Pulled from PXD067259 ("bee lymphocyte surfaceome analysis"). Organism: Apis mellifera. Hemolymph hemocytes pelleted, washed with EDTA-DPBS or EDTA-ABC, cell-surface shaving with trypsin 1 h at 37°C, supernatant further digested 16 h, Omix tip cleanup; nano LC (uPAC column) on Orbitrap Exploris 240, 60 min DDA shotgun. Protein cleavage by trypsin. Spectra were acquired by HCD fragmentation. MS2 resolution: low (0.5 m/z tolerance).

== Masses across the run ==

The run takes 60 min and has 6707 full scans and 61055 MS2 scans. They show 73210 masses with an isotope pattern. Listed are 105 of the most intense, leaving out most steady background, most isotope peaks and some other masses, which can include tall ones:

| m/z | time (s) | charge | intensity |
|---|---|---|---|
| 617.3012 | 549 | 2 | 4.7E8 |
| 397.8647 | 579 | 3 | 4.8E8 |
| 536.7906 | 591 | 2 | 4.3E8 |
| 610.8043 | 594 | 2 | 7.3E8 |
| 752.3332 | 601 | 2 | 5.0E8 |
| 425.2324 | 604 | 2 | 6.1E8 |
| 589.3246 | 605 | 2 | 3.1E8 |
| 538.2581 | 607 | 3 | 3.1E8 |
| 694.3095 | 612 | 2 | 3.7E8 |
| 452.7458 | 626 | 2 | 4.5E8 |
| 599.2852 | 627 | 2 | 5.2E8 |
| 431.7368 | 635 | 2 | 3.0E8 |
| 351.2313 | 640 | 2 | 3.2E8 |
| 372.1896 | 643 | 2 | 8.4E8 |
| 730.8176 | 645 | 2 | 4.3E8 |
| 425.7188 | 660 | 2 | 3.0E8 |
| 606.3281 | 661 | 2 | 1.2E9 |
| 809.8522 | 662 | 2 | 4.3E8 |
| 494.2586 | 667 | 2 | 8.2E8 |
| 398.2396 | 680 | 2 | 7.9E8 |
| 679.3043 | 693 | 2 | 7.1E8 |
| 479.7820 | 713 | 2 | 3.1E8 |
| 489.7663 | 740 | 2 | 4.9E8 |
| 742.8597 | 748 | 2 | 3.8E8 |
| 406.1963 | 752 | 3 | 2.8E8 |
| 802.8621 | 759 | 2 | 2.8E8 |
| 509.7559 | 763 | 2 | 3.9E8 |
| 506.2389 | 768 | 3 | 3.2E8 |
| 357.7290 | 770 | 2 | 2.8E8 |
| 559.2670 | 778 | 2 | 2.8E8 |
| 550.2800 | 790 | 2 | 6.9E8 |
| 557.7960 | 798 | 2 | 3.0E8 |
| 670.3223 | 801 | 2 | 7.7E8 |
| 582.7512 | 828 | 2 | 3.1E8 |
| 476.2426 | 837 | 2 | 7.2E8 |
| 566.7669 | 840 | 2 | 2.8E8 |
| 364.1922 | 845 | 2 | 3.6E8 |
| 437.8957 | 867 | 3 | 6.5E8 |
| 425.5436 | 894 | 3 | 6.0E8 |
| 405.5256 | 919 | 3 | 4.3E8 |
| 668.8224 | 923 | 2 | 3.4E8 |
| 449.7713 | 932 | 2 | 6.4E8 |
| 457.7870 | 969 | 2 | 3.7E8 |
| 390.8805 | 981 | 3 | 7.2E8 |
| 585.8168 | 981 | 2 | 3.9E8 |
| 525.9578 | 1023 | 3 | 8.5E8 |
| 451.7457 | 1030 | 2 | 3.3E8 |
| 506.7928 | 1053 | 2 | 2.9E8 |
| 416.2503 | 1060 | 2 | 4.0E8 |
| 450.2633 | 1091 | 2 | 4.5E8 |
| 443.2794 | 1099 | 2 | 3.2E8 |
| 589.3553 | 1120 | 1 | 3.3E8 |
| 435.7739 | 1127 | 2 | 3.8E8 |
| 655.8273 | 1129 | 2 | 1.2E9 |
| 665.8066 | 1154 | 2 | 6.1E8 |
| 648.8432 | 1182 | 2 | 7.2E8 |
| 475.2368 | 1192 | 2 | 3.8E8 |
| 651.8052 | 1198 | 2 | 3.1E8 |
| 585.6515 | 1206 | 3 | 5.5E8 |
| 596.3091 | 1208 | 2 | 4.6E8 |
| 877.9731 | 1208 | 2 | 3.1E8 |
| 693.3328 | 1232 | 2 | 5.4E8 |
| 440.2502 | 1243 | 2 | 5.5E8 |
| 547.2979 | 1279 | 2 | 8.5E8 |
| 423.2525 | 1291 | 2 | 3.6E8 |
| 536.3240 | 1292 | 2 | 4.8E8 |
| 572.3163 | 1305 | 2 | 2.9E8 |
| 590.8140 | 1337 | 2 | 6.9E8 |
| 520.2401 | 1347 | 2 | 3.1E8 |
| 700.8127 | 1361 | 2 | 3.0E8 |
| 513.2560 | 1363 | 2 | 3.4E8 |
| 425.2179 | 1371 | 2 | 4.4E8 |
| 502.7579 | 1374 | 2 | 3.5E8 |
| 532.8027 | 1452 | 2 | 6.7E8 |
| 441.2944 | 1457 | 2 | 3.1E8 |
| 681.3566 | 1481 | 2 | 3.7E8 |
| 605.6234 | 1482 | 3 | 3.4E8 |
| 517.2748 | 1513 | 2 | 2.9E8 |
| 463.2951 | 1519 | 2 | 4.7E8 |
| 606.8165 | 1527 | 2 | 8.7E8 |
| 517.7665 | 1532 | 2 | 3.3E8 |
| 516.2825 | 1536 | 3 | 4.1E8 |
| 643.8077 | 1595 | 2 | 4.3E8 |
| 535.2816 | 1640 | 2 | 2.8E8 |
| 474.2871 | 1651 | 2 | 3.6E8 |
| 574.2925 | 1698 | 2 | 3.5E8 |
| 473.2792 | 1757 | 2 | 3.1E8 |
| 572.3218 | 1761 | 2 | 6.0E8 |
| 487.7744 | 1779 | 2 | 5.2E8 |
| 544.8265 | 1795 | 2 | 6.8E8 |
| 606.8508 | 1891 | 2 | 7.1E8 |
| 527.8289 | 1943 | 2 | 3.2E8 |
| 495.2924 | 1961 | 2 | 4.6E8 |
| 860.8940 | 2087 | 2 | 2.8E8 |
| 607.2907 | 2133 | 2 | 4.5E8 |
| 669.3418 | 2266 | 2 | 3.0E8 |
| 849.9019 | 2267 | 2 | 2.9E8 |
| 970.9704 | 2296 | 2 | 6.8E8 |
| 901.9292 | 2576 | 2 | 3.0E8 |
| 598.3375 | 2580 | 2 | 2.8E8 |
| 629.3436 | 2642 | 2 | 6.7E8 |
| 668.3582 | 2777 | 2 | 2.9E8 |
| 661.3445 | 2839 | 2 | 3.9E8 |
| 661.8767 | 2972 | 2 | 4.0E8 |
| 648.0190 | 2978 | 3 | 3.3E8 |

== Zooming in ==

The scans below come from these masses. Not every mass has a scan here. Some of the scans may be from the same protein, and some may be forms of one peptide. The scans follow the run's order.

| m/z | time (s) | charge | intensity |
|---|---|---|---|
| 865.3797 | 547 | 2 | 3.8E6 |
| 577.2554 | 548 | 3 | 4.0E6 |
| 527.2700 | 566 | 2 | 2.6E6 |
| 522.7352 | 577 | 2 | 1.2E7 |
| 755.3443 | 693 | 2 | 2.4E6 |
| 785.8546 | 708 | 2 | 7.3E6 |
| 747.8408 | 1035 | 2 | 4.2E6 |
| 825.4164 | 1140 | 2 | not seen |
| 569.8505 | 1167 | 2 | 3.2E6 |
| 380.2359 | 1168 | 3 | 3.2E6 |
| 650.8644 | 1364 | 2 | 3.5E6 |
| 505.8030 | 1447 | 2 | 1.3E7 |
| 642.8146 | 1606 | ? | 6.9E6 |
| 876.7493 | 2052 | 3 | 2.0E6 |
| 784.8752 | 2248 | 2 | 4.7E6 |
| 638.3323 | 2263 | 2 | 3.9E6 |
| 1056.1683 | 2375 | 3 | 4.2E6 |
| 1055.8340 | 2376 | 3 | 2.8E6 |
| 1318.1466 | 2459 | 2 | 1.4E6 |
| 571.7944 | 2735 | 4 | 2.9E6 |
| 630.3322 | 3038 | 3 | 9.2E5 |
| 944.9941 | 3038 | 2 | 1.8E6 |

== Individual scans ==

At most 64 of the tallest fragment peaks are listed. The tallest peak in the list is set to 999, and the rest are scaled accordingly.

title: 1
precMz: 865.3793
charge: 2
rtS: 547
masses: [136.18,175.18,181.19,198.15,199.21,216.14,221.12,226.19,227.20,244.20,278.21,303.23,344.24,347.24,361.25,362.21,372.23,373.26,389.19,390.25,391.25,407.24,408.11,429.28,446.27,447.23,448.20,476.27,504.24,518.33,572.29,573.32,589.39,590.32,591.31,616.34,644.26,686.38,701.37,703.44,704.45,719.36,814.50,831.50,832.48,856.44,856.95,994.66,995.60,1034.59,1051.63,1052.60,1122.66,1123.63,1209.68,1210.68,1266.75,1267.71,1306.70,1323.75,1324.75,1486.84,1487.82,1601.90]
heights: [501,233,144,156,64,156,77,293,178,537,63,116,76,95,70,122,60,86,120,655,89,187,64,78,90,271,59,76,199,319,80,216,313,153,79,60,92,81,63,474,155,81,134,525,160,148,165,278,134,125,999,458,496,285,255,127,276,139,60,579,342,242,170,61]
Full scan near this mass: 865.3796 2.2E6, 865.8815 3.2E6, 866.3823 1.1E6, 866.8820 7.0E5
First choice: QDYGGSAGYQNAQSQR 0.99
Protein: Glycine-rich protein DOT1 isoform X2 (551146, A0A7M7RCA0)
Fragment assignments: y1+ = 175.18; y2+ = 303.23; y4+ = 518.33; y5+ = 589.39; y6+ = 703.44; y7+ = 831.50; y8+ = 994.66; y9+ = 1051.63; y10+ = 1122.66; y11+ = 1209.68; y12+ = 1266.75; y13+ = 1323.75; y14+ = 1486.84; y15+ = 1601.90; b2+ = 244.20; b3+ = 407.24; y3-H2O+ = 372.23; y3-NH3+ = 373.26; y5-NH3+ = 572.29; y6-NH3+ = 686.38; y7-NH3+ = 814.50; y9-NH3+ = 1034.59; y13-NH3+ = 1306.70; b2-H2O+ = 226.19; b3-H2O+ = 389.19; b4-H2O+ = 446.27; b4-NH3+ = 447.23; b5-NH3+ = 504.24; b8-NH3+ = 719.36; a2+ = 216.14; y3+ or b3-NH3+ = 390.25; precursor-H2O++ = 856.44; imm. Y = 136.18; b3+ 13C = 408.11; b4-NH3+ 13C = 448.20; y6+ 13C = 704.45; y7+ 13C = 832.48; y8+ 13C = 995.60; y9+ 13C = 1052.60; y10+ 13C = 1123.63; y11+ 13C = 1210.68; y12+ 13C = 1267.71; y13+ 13C = 1324.75; y14+ 13C = 1487.82

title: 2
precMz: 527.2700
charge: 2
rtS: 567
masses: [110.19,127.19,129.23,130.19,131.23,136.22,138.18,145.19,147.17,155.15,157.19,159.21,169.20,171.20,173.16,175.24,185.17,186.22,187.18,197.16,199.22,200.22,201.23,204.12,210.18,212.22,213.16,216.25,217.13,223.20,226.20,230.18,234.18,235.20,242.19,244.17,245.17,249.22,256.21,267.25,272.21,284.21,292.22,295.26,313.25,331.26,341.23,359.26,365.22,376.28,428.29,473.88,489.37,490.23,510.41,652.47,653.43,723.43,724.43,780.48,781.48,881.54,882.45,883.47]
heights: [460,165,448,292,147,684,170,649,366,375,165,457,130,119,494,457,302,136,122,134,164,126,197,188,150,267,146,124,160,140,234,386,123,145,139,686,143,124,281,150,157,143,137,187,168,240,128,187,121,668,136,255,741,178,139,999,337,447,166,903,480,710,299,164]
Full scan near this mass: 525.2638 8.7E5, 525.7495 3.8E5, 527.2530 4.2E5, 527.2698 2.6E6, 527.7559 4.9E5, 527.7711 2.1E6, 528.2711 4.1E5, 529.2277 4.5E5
First choice: ATTGAYISNR 0.99
Protein: proteasome endopeptidase complex (LOC409831, A0A7M7MRT2)
Fragment assignments: y1+ = 175.24; y3+ = 376.28; y4+ = 489.37; y5+ = 652.47; y6+ = 723.43; y7+ = 780.48; y8+ = 881.54; b2+ = 173.16; b4+ = 331.26; y1-H2O+ = 157.19; y2-NH3+ = 272.21; y3-NH3+ = 359.26; b2-H2O+ = 155.15; b3-H2O+ = 256.21; b4-H2O+ = 313.25; a2+ = 145.19; imm. Y = 136.22; y4+ 13C = 490.23; y5+ 13C = 653.43; y6+ 13C = 724.43; y7+ 13C = 781.48; y8+ 13C = 882.45

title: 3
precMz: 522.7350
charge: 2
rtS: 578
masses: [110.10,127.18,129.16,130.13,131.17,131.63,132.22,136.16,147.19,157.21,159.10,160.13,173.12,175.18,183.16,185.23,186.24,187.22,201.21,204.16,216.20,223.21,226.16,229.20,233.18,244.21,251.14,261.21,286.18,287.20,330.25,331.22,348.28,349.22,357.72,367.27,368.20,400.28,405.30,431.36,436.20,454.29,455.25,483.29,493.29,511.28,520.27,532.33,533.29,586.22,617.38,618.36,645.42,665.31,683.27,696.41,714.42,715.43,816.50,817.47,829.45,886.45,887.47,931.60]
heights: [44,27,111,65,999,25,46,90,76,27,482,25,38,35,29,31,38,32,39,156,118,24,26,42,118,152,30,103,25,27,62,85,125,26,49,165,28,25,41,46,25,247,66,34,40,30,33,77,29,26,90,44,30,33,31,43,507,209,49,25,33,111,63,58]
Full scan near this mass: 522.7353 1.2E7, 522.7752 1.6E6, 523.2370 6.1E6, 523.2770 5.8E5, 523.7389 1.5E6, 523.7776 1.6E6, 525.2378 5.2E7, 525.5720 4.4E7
First choice: SAGDPYSYGK 0.99
Protein: Glycine-rich protein DOT1 isoform X2 (551146, A0A7M7RCA0)
Fragment assignments: y1+ = 147.19; y2+ = 204.16; y3+ = 367.27; y4+ = 454.29; y5+ = 617.38; y6+ = 714.42; y6++ = 357.72; y7+ = 829.45; y8+ = 886.45; b2+ = 159.10; b3+ = 216.20; b4+ = 331.22; y1-H2O+ = 129.16; y2-H2O+ = 186.24; y6-H2O+ = 696.41; a2+ = 131.17; a5+ = 400.28; imm. Y = 136.16; y3+ 13C = 368.20; y4+ 13C = 455.25; y5+ 13C = 618.36; y6+ 13C = 715.43; y8+ 13C = 887.47

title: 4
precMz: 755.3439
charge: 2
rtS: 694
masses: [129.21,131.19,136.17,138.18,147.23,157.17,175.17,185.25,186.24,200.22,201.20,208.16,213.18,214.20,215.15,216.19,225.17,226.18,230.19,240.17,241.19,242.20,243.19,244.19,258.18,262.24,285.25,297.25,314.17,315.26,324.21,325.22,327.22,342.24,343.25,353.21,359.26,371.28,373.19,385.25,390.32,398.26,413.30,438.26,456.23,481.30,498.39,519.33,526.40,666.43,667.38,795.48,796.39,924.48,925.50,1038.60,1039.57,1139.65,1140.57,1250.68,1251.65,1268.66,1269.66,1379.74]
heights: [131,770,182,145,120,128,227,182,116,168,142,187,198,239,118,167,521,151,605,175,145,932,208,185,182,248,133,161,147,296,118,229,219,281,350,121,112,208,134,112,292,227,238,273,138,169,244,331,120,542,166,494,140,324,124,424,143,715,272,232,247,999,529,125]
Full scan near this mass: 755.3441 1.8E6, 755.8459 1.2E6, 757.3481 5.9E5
First choice: LQETNEEFEQSR 0.99
Protein: Structural maintenance of chromosomes protein (LOC411589, A0A7M7M0J9)
Fragment assignments: y1+ = 175.17; y2+ = 262.24; y3+ = 390.32; y4+ = 519.33; y5+ = 666.43; y6+ = 795.48; y6++ = 398.26; y7+ = 924.48; y8+ = 1038.60; y9+ = 1139.65; y10+ = 1268.66; b2+ = 242.20; b3+ = 371.28; y1-H2O+ = 157.17; y3-NH3+ = 373.19; y10-NH3+ = 1251.65; b2-NH3+ = 225.17; b3-H2O+ = 353.21; a2+ = 214.20; a3+ = 343.25; y5+ 13C = 667.38; y6+ 13C = 796.39; y7+ 13C = 925.50; y8+ 13C = 1039.57; y9+ 13C = 1140.57; y10+ 13C = 1269.66

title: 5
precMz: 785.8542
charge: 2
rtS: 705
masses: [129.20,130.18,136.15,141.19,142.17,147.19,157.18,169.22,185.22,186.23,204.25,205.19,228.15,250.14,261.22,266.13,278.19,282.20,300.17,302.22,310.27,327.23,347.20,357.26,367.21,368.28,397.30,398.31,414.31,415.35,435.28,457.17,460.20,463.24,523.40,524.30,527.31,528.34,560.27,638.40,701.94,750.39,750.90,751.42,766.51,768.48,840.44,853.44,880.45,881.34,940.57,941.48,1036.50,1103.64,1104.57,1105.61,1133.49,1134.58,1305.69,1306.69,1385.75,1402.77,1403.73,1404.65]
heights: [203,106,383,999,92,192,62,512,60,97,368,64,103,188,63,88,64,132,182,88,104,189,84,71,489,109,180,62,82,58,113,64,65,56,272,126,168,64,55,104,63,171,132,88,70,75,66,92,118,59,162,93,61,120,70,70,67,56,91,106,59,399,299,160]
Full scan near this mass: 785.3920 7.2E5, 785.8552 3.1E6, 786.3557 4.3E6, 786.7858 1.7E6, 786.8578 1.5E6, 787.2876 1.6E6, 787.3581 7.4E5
First choice: APPSDYSSQDGVYGK 0.99
Protein: a variant or close relative of Glycine-rich protein DOT1 isoform X2 (551146, A0A7M7RCA0)
Fragment assignments: y1+ = 147.19; y2+ = 204.25; y3+ = 367.21; y5+ = 523.40; y6+ = 638.40; y7+ = 766.51; y8+ = 853.44; y9+ = 940.57; y10+ = 1103.64; y12+ = 1305.69; y13+ = 1402.77; y13++ = 701.94; y14++ = 750.39; b2+ = 169.22; b3+ = 266.13; y1-H2O+ = 129.20; y2-H2O+ = 186.23; y13-NH3+ = 1385.75; a2+ = 141.19; imm. Y = 136.15; y3+ 13C = 368.28; y5+ 13C = 524.30; y9+ 13C = 941.48; y10+ 13C = 1104.57; y13+ 13C = 1403.73

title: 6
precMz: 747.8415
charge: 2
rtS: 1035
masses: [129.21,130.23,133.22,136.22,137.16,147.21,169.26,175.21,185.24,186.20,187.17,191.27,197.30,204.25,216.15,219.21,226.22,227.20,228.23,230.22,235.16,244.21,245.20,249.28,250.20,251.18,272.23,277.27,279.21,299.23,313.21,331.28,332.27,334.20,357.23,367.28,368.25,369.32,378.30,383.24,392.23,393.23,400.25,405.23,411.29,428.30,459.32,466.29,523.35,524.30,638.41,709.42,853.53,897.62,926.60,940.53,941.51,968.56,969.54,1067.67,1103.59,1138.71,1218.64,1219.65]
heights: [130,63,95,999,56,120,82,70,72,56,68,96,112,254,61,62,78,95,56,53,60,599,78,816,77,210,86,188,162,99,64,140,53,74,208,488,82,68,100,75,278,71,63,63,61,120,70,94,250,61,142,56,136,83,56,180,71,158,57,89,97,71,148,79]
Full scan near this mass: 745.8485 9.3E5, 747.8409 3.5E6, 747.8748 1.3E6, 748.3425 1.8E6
First choice: LYDYSSQDGVYGK 0.99
Protein: Glycine-rich protein DOT1 isoform X2 (551146, A0A7M7RCA0)
Fragment assignments: y1+ = 147.21; y2+ = 204.25; y3+ = 367.28; y4+ = 466.29; y5+ = 523.35; y6+ = 638.41; y8+ = 853.53; y9+ = 940.53; y10+ = 1103.59; y11+ = 1218.64; b2+ = 277.27; b3+ = 392.23; y1-H2O+ = 129.21; y2-NH3+ = 187.17; a2+ = 249.28; imm. Y = 136.22; y3+ 13C = 368.25; b3+ 13C = 393.23; y5+ 13C = 524.30; y9+ 13C = 941.51; y11+ 13C = 1219.65

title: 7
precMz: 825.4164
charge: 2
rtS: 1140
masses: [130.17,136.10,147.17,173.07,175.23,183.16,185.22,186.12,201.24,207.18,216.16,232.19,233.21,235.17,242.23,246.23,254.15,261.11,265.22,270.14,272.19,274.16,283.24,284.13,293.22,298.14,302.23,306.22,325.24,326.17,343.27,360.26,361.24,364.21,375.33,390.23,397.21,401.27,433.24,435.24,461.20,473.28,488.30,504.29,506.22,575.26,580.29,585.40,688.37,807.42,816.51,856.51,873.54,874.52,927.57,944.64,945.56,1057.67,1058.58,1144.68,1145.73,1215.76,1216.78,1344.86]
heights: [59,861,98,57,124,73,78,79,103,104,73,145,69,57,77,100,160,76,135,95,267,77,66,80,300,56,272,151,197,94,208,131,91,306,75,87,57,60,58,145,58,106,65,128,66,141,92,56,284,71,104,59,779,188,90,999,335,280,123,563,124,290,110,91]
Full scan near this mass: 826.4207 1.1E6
First choice: AAYEASIAGQSQLQGR 0.99
Protein: Structural maintenance of chromosomes protein (LOC411589, A0A7M7M0J9)
Fragment assignments: y1+ = 175.23; y2+ = 232.19; y3+ = 360.26; y4+ = 473.28; y8+ = 873.54; y9+ = 944.64; y10+ = 1057.67; y11+ = 1144.68; y12+ = 1215.76; y13+ = 1344.86; b3+ = 306.22; b4+ = 435.24; b5+ = 506.22; y3-NH3+ = 343.27; y8-NH3+ = 856.51; y9-NH3+ = 927.57; b5-H2O+ = 488.30; b6-H2O+ = 575.26; b7-H2O+ or y6+ = 688.37; imm. Y = 136.10; y8+ 13C = 874.52; y9+ 13C = 945.56; y10+ 13C = 1058.58; y11+ 13C = 1145.73; y12+ 13C = 1216.78

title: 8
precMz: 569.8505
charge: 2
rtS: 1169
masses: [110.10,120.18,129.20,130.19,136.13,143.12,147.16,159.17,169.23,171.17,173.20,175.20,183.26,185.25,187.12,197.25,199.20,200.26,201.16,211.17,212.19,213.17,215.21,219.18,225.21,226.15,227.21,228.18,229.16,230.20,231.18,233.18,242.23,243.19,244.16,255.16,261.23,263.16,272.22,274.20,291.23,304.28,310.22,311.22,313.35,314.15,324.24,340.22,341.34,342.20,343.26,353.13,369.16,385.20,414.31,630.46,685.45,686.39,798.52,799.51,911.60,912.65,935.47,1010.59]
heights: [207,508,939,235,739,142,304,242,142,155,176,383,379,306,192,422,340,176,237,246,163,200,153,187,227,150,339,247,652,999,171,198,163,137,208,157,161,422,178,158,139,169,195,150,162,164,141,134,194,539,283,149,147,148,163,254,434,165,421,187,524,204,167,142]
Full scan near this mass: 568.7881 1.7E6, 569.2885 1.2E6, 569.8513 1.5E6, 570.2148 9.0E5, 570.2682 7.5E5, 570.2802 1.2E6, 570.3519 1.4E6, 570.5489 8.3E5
First choice: KVILGNELPR 0.99
Protein: proteasome endopeptidase complex (LOC409831, A0A7M7MRT2)
Fragment assignments: y1+ = 175.20; y2+ = 272.22; y3+ = 385.20; y6+ = 685.45; y7+ = 798.52; y8+ = 911.60; y9+ = 1010.59; b3+ = 341.34; b2-NH3+ = 211.17; b3-NH3+ = 324.24; a3+ = 313.35; y6+ 13C = 686.39; y7+ 13C = 799.51; y8+ 13C = 912.65

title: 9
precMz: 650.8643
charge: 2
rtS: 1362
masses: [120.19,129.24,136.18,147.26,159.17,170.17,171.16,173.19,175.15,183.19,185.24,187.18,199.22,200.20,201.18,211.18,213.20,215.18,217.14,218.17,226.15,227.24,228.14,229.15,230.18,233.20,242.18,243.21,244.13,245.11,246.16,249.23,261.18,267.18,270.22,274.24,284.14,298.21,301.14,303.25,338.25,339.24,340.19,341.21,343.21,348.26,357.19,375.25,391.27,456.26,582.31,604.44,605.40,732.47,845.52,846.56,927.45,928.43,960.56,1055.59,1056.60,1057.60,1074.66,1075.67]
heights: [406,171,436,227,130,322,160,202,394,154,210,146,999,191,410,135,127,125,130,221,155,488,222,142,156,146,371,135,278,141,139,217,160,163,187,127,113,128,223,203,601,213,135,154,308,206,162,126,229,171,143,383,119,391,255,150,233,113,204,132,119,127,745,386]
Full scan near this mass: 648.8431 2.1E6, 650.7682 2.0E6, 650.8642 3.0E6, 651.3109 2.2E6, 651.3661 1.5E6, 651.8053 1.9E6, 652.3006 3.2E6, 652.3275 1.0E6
First choice: IINDLQSTIQR 0.99
Protein: Structural maintenance of chromosomes protein (LOC411589, A0A7M7M0J9)
Fragment assignments: y1+ = 175.15; y2+ = 303.25; y5+ = 604.44; y6+ = 732.47; y7+ = 845.52; y8+ = 960.56; y9+ = 1074.66; b2+ = 227.24; b3+ = 341.21; b4+ = 456.26; y9-NH3+ = 1057.60; a2+ = 199.22; y5+ 13C = 605.40; y7+ 13C = 846.56; y9+ 13C = 1075.67

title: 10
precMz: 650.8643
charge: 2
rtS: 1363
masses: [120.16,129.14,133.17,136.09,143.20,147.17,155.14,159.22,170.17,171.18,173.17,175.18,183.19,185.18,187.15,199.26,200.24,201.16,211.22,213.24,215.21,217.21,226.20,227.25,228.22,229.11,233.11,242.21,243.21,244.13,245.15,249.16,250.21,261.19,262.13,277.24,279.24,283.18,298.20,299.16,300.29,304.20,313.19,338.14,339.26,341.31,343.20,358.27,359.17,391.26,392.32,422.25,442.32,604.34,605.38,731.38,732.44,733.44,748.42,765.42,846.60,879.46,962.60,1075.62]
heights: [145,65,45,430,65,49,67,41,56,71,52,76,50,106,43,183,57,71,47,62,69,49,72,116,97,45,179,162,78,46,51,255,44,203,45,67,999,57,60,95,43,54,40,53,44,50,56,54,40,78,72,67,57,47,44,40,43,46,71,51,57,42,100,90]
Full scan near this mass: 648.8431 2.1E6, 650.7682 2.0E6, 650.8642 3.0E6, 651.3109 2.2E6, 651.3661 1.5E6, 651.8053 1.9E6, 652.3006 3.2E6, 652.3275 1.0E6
The same precursor as scan 9 and at about the same time. Recurring here: that scan's b2+, b3+, y1+, y5+ and y6+.
First choice: IINDLQSTIQR 0.90
Protein: Structural maintenance of chromosomes protein (LOC411589, A0A7M7M0J9)
Fragment assignments: y1+ = 175.18; y5+ = 604.34; y6+ = 732.44; b2+ = 227.25; b3+ = 341.31; a2+ = 199.26; a3+ = 313.19

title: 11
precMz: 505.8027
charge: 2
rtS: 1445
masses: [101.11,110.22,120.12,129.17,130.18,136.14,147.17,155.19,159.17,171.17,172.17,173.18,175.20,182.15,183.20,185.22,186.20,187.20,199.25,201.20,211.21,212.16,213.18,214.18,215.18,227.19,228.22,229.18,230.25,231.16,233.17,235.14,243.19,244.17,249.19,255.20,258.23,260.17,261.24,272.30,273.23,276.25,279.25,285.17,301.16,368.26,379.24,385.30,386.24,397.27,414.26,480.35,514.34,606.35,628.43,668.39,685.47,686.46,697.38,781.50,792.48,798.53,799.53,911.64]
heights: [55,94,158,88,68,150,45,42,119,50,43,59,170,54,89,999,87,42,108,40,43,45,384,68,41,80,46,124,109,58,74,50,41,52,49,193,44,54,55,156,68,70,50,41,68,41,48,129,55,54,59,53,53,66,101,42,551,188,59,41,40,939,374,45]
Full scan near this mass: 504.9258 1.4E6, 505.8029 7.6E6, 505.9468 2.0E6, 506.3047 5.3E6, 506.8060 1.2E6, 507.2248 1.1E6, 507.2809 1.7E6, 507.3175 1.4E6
Compared with scan 8, this peptide measures about 128.10 Da lighter. Recurring here: scan 8's y1+, y2+, y3+, y6+, y7+ and y8+. Moved by the same mass: scan 8's b3+ to 213.18 (b2+ here).
First choice: VILGNELPR 0.99
Protein: proteasome endopeptidase complex (LOC409831, A0A7M7MRT2)
Fragment assignments: y1+ = 175.20; y2+ = 272.30; y3+ = 385.30; y4+ = 514.34; y5+ = 628.43; y6+ = 685.47; y7+ = 798.53; y8+ = 911.64; b2+ = 213.18; y2-NH3+ = 255.20; y3-NH3+ = 368.26; y6-NH3+ = 668.39; y7-NH3+ = 781.50; b5-NH3+ = 480.35; a2+ = 185.22; y6+ 13C = 686.46; y7+ 13C = 799.53

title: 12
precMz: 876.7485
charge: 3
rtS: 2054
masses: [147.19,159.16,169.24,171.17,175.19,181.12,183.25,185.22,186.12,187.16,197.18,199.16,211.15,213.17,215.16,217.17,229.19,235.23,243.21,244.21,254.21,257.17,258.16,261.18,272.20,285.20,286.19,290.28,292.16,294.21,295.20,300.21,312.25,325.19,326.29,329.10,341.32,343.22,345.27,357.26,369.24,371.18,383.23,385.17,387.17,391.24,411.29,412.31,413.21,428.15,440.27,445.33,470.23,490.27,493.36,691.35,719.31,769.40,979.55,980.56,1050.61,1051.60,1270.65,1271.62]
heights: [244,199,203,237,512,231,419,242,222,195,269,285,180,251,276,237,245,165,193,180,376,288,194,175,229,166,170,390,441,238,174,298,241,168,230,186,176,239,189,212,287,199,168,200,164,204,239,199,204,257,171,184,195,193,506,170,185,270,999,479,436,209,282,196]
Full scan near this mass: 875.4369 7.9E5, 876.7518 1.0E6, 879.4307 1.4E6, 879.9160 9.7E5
First choice: YQQEAVVAVAGGGGAGYAPINSYDDR 0.90
Protein: Glycine-rich protein DOT1 isoform X2 (551146, A0A7M7RCA0)
Fragment assignments: y1+ = 175.19; y2+ = 290.28; y6+ = 769.40; y8+ = 979.55; y8++ = 490.27; y9+ = 1050.61; y11+ = 1270.65; b2+ = 292.16; y2-H2O+ = 272.20; b6+ or y14-H2O++ = 719.31; y8+ 13C = 980.56; y9+ 13C = 1051.60; y11+ 13C = 1271.62

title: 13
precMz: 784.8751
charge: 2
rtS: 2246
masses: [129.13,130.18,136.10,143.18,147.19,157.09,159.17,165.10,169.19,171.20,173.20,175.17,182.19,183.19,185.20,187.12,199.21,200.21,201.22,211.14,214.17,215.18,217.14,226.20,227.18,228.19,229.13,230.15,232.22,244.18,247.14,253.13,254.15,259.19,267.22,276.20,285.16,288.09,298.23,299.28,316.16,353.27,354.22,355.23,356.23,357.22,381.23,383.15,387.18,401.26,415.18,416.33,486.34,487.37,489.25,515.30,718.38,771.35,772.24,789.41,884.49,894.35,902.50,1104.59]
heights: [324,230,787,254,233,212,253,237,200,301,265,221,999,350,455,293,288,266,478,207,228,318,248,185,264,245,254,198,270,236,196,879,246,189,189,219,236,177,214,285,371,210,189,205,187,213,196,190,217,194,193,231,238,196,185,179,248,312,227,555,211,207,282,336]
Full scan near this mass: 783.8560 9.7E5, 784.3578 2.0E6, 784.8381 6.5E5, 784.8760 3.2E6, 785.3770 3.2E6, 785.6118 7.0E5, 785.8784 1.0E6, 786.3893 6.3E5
First choice: SGSAADTQAISDIVAY 0.99
Protein: proteasome endopeptidase complex (LOC409831, A0A7M7MRT2)
Fragment assignments: y1+ = 182.19; y2+ = 253.13; b3+ = 232.22; b6+ = 489.25; b8+ = 718.38; b9+ = 789.41; b10+ = 902.50; b12+ = 1104.59; b3-H2O+ = 214.17; b4-H2O+ = 285.16; b9-H2O+ = 771.35; b10-H2O+ = 884.49; imm. Y = 136.10

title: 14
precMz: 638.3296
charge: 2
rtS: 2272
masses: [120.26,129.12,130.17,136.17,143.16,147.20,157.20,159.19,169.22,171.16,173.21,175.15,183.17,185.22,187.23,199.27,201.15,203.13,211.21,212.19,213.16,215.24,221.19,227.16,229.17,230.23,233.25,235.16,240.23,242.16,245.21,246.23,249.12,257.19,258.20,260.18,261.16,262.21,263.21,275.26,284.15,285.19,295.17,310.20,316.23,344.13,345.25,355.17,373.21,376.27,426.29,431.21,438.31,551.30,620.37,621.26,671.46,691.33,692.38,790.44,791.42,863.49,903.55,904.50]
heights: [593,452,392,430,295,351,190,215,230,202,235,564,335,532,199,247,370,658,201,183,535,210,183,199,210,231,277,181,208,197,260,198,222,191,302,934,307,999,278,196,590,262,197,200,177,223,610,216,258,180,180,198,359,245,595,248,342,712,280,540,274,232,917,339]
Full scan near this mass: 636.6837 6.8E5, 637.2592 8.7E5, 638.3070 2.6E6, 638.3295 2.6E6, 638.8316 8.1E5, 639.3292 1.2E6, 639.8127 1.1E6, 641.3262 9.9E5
First choice: MAGILVAGWDSR 0.99
Protein: proteasome endopeptidase complex (LOC409831, A0A7M7MRT2)
Fragment assignments: y2+ = 262.21; y5+ = 620.37; y6+ = 691.33; y7+ = 790.44; y8+ = 903.55; b2+ = 203.13; b3+ = 260.18; b4+ = 373.21; y1-H2O+ = 157.20; y2-NH3+ = 245.21; b2-H2O+ = 185.22; b3-H2O+ = 242.16; b4-H2O+ = 355.17; a4+ = 345.25; y1+ or a2+ = 175.15; imm. W = 159.19; y5+ 13C = 621.26; y6+ 13C = 692.38; y7+ 13C = 791.42; y8+ 13C = 904.50

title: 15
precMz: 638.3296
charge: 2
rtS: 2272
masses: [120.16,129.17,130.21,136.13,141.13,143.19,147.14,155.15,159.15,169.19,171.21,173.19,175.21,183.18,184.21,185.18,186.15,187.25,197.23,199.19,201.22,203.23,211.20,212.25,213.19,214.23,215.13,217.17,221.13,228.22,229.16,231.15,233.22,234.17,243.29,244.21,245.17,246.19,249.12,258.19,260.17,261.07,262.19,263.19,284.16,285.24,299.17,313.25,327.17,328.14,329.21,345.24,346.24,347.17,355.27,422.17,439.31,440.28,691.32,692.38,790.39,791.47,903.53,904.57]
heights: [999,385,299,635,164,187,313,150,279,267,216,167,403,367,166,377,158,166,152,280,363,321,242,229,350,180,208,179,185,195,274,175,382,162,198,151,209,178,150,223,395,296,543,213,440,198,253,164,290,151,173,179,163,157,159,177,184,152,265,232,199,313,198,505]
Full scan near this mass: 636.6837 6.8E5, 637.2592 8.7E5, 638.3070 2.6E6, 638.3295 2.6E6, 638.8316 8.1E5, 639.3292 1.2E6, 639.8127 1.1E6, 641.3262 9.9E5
The same precursor as scan 14 and at about the same time. The peaks in common include that scan's b2+, b3+, y2+, y6+, y7+ and y8+.
First choice: MAGILVAGWDSR 0.99
Protein: proteasome endopeptidase complex (LOC409831, A0A7M7MRT2)
Fragment assignments: y1+ = 175.21; y2+ = 262.19; y6+ = 691.32; y7+ = 790.39; y8+ = 903.53; b2+ = 203.23; b3+ = 260.17; y2-NH3+ = 245.17; b2-H2O+ = 185.18; b4-H2O+ = 355.27; a4+ = 345.24; imm. W = 159.15

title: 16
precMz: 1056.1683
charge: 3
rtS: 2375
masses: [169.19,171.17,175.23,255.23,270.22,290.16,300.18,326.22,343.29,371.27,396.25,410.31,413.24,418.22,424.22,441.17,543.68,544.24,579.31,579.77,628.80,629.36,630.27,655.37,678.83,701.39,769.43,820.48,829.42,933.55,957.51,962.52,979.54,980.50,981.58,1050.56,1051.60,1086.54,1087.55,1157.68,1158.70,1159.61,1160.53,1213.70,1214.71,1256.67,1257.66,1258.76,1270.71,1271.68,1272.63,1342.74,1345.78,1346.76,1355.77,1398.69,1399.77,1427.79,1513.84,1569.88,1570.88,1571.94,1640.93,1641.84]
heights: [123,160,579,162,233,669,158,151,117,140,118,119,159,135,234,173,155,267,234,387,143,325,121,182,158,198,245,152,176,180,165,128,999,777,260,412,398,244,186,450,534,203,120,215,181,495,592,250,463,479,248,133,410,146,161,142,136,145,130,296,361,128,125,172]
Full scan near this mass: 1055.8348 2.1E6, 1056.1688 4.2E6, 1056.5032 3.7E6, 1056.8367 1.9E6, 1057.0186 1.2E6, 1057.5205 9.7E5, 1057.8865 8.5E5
First choice: APPSANYQQEAVVAVAGGGGAGYAPINSYDDR with an M+1 precursor 0.99
Protein: Glycine-rich protein DOT1 isoform X2 (551146, A0A7M7RCA0)
Fragment assignments: y1+ = 175.23; y2+ = 290.16; y5+ = 655.37; y6+ = 769.43; y8+ = 979.54; y9+ = 1050.56; y10+ = 1213.70; y11+ = 1270.71; y13+ = 1398.69; y16+ = 1569.88; y17+ = 1640.93; b2+ = 169.19; b5+ = 424.22; b7+ = 701.39; b8+ = 829.42; b9+ = 957.51; b10+ = 1086.54; b11+ = 1157.68; b11++ = 579.31; b12+ = 1256.67; b13+ = 1355.77; y8-NH3+ = 962.52; y8+ 13C = 980.50; b10+ 13C = 1087.55; y10+ 13C = 1214.71; y13+ 13C = 1399.77; y16+ 13C = 1570.88

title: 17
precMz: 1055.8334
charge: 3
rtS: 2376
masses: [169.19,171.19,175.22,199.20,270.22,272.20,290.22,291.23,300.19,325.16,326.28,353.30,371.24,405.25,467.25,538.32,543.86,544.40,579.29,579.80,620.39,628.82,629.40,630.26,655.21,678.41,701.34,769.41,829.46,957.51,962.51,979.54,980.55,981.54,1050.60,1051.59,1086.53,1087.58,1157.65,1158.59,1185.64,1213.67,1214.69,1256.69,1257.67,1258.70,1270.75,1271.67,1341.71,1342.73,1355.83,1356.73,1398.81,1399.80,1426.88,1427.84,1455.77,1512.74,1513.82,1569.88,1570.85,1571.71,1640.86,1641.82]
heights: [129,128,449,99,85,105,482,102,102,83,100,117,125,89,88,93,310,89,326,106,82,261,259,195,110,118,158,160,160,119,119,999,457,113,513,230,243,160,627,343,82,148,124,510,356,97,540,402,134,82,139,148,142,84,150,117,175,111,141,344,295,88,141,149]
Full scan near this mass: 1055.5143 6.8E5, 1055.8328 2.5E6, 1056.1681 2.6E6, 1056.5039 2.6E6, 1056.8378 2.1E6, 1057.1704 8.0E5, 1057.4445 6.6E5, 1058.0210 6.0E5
Against scan 12, the neutral mass is about 537.25 Da heavier. Recurring here: that scan's y1+, y2+, y6+, y8+, y9+ and y11+. Shifted by that mass: scan 12's b2+ to 829.46 (b8+ here).
First choice: APPSANYQQEAVVAVAGGGGAGYAPINSYDDR 0.99
Protein: Glycine-rich protein DOT1 isoform X2 (551146, A0A7M7RCA0)
Fragment assignments: y1+ = 175.22; y2+ = 290.22; y3+ = 405.25; y5+ = 655.21; y6+ = 769.41; y8+ = 979.54; y9+ = 1050.60; y10+ = 1213.67; y11+ = 1270.75; y12+ = 1341.71; y14+ = 1455.77; y15+ = 1512.74; y16+ = 1569.88; y17+ = 1640.86; b2+ = 169.19; b4+ = 353.30; b6+ = 538.32; b7+ = 701.34; b8+ = 829.46; b9+ = 957.51; b10+ = 1086.53; b10++ = 543.86; b11+ = 1157.65; b12+ = 1256.69; b13+ = 1355.83; b13++ = 678.41; b14+ = 1426.88; y2-H2O+ = 272.20; y8-NH3+ = 962.51; y13+ or a14+ = 1398.81; y8+ 13C = 980.55; y9+ 13C = 1051.59; b10+ 13C = 1087.58; b11+ 13C = 1158.59; y10+ 13C = 1214.69; b12+ 13C = 1257.67; y11+ 13C = 1271.67; y12+ 13C = 1342.73; b13+ 13C = 1356.73; b14+ 13C = 1427.84; y16+ 13C = 1570.85; y17+ 13C = 1641.82

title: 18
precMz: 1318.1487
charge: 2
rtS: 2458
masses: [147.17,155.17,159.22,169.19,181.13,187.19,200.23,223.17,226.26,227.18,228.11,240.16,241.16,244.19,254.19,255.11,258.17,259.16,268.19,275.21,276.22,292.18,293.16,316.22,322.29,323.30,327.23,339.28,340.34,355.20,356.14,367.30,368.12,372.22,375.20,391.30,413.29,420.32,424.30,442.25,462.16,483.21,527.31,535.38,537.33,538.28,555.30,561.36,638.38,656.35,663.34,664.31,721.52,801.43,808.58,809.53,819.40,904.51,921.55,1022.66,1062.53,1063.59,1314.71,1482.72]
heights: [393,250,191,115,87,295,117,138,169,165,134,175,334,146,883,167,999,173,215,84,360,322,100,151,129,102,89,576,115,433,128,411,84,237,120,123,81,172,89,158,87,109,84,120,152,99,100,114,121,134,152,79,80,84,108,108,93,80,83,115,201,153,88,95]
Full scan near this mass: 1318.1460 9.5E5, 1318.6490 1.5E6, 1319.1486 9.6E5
First choice: unknown

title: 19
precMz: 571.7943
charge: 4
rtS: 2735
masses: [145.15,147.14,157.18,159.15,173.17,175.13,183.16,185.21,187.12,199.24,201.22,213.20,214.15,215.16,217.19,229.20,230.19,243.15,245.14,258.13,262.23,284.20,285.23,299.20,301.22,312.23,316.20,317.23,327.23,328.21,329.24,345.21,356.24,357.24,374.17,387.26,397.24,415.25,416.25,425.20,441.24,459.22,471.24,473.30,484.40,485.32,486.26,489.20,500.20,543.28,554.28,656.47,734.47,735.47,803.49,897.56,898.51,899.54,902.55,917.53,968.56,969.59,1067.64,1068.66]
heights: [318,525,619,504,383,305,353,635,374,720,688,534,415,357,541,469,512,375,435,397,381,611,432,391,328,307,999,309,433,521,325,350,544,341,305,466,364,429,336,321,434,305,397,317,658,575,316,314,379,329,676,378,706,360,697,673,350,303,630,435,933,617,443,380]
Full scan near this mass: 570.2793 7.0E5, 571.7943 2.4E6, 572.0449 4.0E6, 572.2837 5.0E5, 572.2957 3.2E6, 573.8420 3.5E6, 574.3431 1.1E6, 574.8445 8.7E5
Compared with scan 13, the neutral mass is about 715.41 Da heavier. Shared peaks include scan 13's b6+ and b10+. Moved by the same mass: scan 13's y1+ to 897.56 (y7+ here), y2+ to 968.56 (y8+ here).
First choice: SGSAADTQAISDIVAYHLSLHK 0.99
Protein: proteasome endopeptidase complex (LOC409831, A0A7M7MRT2)
Fragment assignments: y1+ = 147.14; y2+ = 284.20; y3+ = 397.24; y4+ = 484.40; y6+ = 734.47; y7+ = 897.56; y8+ = 968.56; y9+ = 1067.64; b2+ = 145.15; b5+ = 374.17; b6+ = 489.20; b10+ = 902.55; y6+ 13C = 735.47; y8+ 13C = 969.59; y9+ 13C = 1068.66

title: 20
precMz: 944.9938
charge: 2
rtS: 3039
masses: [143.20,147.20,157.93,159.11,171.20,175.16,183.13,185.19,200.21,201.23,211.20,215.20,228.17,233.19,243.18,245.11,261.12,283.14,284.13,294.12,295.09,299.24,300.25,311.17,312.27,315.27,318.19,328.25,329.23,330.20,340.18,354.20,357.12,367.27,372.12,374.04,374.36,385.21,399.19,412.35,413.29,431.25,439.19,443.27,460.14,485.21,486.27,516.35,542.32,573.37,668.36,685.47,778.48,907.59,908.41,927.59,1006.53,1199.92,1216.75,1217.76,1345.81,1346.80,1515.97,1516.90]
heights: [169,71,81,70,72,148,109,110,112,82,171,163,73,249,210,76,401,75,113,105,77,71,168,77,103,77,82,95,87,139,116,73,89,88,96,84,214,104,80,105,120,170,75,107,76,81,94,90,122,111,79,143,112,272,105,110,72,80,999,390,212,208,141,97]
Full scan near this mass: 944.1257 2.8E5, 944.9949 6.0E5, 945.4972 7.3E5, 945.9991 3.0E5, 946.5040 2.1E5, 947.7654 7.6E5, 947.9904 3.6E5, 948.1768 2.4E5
First choice: MELGIEPLVETAANVFR 0.99
Protein: proteasome endopeptidase complex (LOC409831, A0A7M7MRT2)
Fragment assignments: y1+ = 175.16; y7+ = 778.48; y8+ = 907.59; y9+ = 1006.53; y11+ = 1216.75; y12+ = 1345.81; y14+ = 1515.97; b2+ = 261.12; b3+ = 374.36; b4+ = 431.25; b2-H2O+ = 243.18; b4-H2O+ = 413.29; a2+ = 233.19; a5+ = 516.35; y8+ 13C = 908.41; y11+ 13C = 1217.76; y12+ 13C = 1346.80; y14+ 13C = 1516.90

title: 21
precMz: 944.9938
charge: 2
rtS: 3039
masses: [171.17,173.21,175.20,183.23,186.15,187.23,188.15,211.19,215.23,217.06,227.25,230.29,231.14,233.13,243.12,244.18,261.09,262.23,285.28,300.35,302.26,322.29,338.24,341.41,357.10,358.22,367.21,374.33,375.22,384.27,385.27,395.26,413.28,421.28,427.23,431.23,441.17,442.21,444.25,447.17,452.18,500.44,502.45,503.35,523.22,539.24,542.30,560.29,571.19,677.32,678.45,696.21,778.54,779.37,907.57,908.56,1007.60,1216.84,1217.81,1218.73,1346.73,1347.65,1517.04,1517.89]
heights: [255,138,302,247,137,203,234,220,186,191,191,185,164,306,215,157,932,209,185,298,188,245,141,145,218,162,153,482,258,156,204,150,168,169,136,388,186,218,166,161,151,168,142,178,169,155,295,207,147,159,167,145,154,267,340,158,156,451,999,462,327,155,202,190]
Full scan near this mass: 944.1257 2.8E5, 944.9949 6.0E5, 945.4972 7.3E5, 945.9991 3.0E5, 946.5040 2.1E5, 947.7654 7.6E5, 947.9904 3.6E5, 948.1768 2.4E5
Same precursor as scan 20 and at about the same time. The peaks in common include scan 20's b2+, b3+, b4+, y1+, y7+, y8+ and y11+.
First choice: MELGIEPLVETAANVFR 0.99
Protein: proteasome endopeptidase complex (LOC409831, A0A7M7MRT2)
Fragment assignments: y1+ = 175.20; y2+ = 322.29; y3+ = 421.28; y6+ = 677.32; y7+ = 778.54; y8+ = 907.57; y11+ = 1216.84; b2+ = 261.09; b3+ = 374.33; b4+ = 431.23; b2-H2O+ = 243.12; b4-H2O+ = 413.28; a2+ = 233.13; y8+ 13C = 908.56

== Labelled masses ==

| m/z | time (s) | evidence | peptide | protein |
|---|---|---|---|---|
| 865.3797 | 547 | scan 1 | QDYGGSAGYQNAQSQR | Glycine-rich protein DOT1 isoform X2 (A0A7M7RCA0) |
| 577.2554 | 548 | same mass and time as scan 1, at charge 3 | QDYGGSAGYQNAQSQR | Glycine-rich protein DOT1 isoform X2 (A0A7M7RCA0) |
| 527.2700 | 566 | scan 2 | ATTGAYISNR | proteasome endopeptidase complex (A0A7M7MRT2) |
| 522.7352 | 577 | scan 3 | SAGDPYSYGK | Glycine-rich protein DOT1 isoform X2 (A0A7M7RCA0) |
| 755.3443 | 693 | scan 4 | LQETNEEFEQSR | Structural maintenance of chromosomes protein (A0A7M7M0J9) |
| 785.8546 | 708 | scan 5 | APPSDYSSQDGVYGK | a variant or close relative of Glycine-rich protein DOT1 isoform X2 (A0A7M7RCA0) |
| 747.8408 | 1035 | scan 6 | LYDYSSQDGVYGK | Glycine-rich protein DOT1 isoform X2 (A0A7M7RCA0) |
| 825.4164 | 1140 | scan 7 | AAYEASIAGQSQLQGR | Structural maintenance of chromosomes protein (A0A7M7M0J9) |
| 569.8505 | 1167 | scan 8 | KVILGNELPR | proteasome endopeptidase complex (A0A7M7MRT2) |
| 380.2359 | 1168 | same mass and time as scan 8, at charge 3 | KVILGNELPR | proteasome endopeptidase complex (A0A7M7MRT2) |
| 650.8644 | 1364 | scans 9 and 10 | IINDLQSTIQR | Structural maintenance of chromosomes protein (A0A7M7M0J9) |
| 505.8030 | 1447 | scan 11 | VILGNELPR | proteasome endopeptidase complex (A0A7M7MRT2) |
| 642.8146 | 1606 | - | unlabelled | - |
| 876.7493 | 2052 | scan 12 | YQQEAVVAVAGGGGAGYAPINSYDDR | Glycine-rich protein DOT1 isoform X2 (A0A7M7RCA0) |
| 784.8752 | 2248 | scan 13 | SGSAADTQAISDIVAY | proteasome endopeptidase complex (A0A7M7MRT2) |
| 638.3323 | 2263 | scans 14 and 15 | MAGILVAGWDSR | proteasome endopeptidase complex (A0A7M7MRT2) |
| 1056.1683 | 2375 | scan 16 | APPSANYQQEAVVAVAGGGGAGYAPINSYDDR with an M+1 precursor | Glycine-rich protein DOT1 isoform X2 (A0A7M7RCA0) |
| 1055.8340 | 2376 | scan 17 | APPSANYQQEAVVAVAGGGGAGYAPINSYDDR | Glycine-rich protein DOT1 isoform X2 (A0A7M7RCA0) |
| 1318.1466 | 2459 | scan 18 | unlabelled | - |
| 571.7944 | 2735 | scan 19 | SGSAADTQAISDIVAYHLSLHK | proteasome endopeptidase complex (A0A7M7MRT2) |
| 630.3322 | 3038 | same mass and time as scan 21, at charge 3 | MELGIEPLVETAANVFR | proteasome endopeptidase complex (A0A7M7MRT2) |
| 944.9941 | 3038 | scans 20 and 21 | MELGIEPLVETAANVFR | proteasome endopeptidase complex (A0A7M7MRT2) |

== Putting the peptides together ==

- Scans 1, 3, 5, 6, 12, 16 and 17: 6 peptides of Glycine-rich protein DOT1 isoform X2 (551146, A0A7M7RCA0) or of its close relatives.
- Scans 2, 8, 11, 13, 14, 15, 19, 20 and 21: 7 peptides of proteasome endopeptidase complex (LOC409831, A0A7M7MRT2). These scans cover residues 52-61, 78-116, 127-138 and 219-228 of its 232 residues.
- Scans 4, 7, 9 and 10: 3 peptides of Structural maintenance of chromosomes protein (LOC411589, A0A7M7M0J9). These scans cover residues 349-364, 1011-1021 and 1040-1051 of its 1230 residues.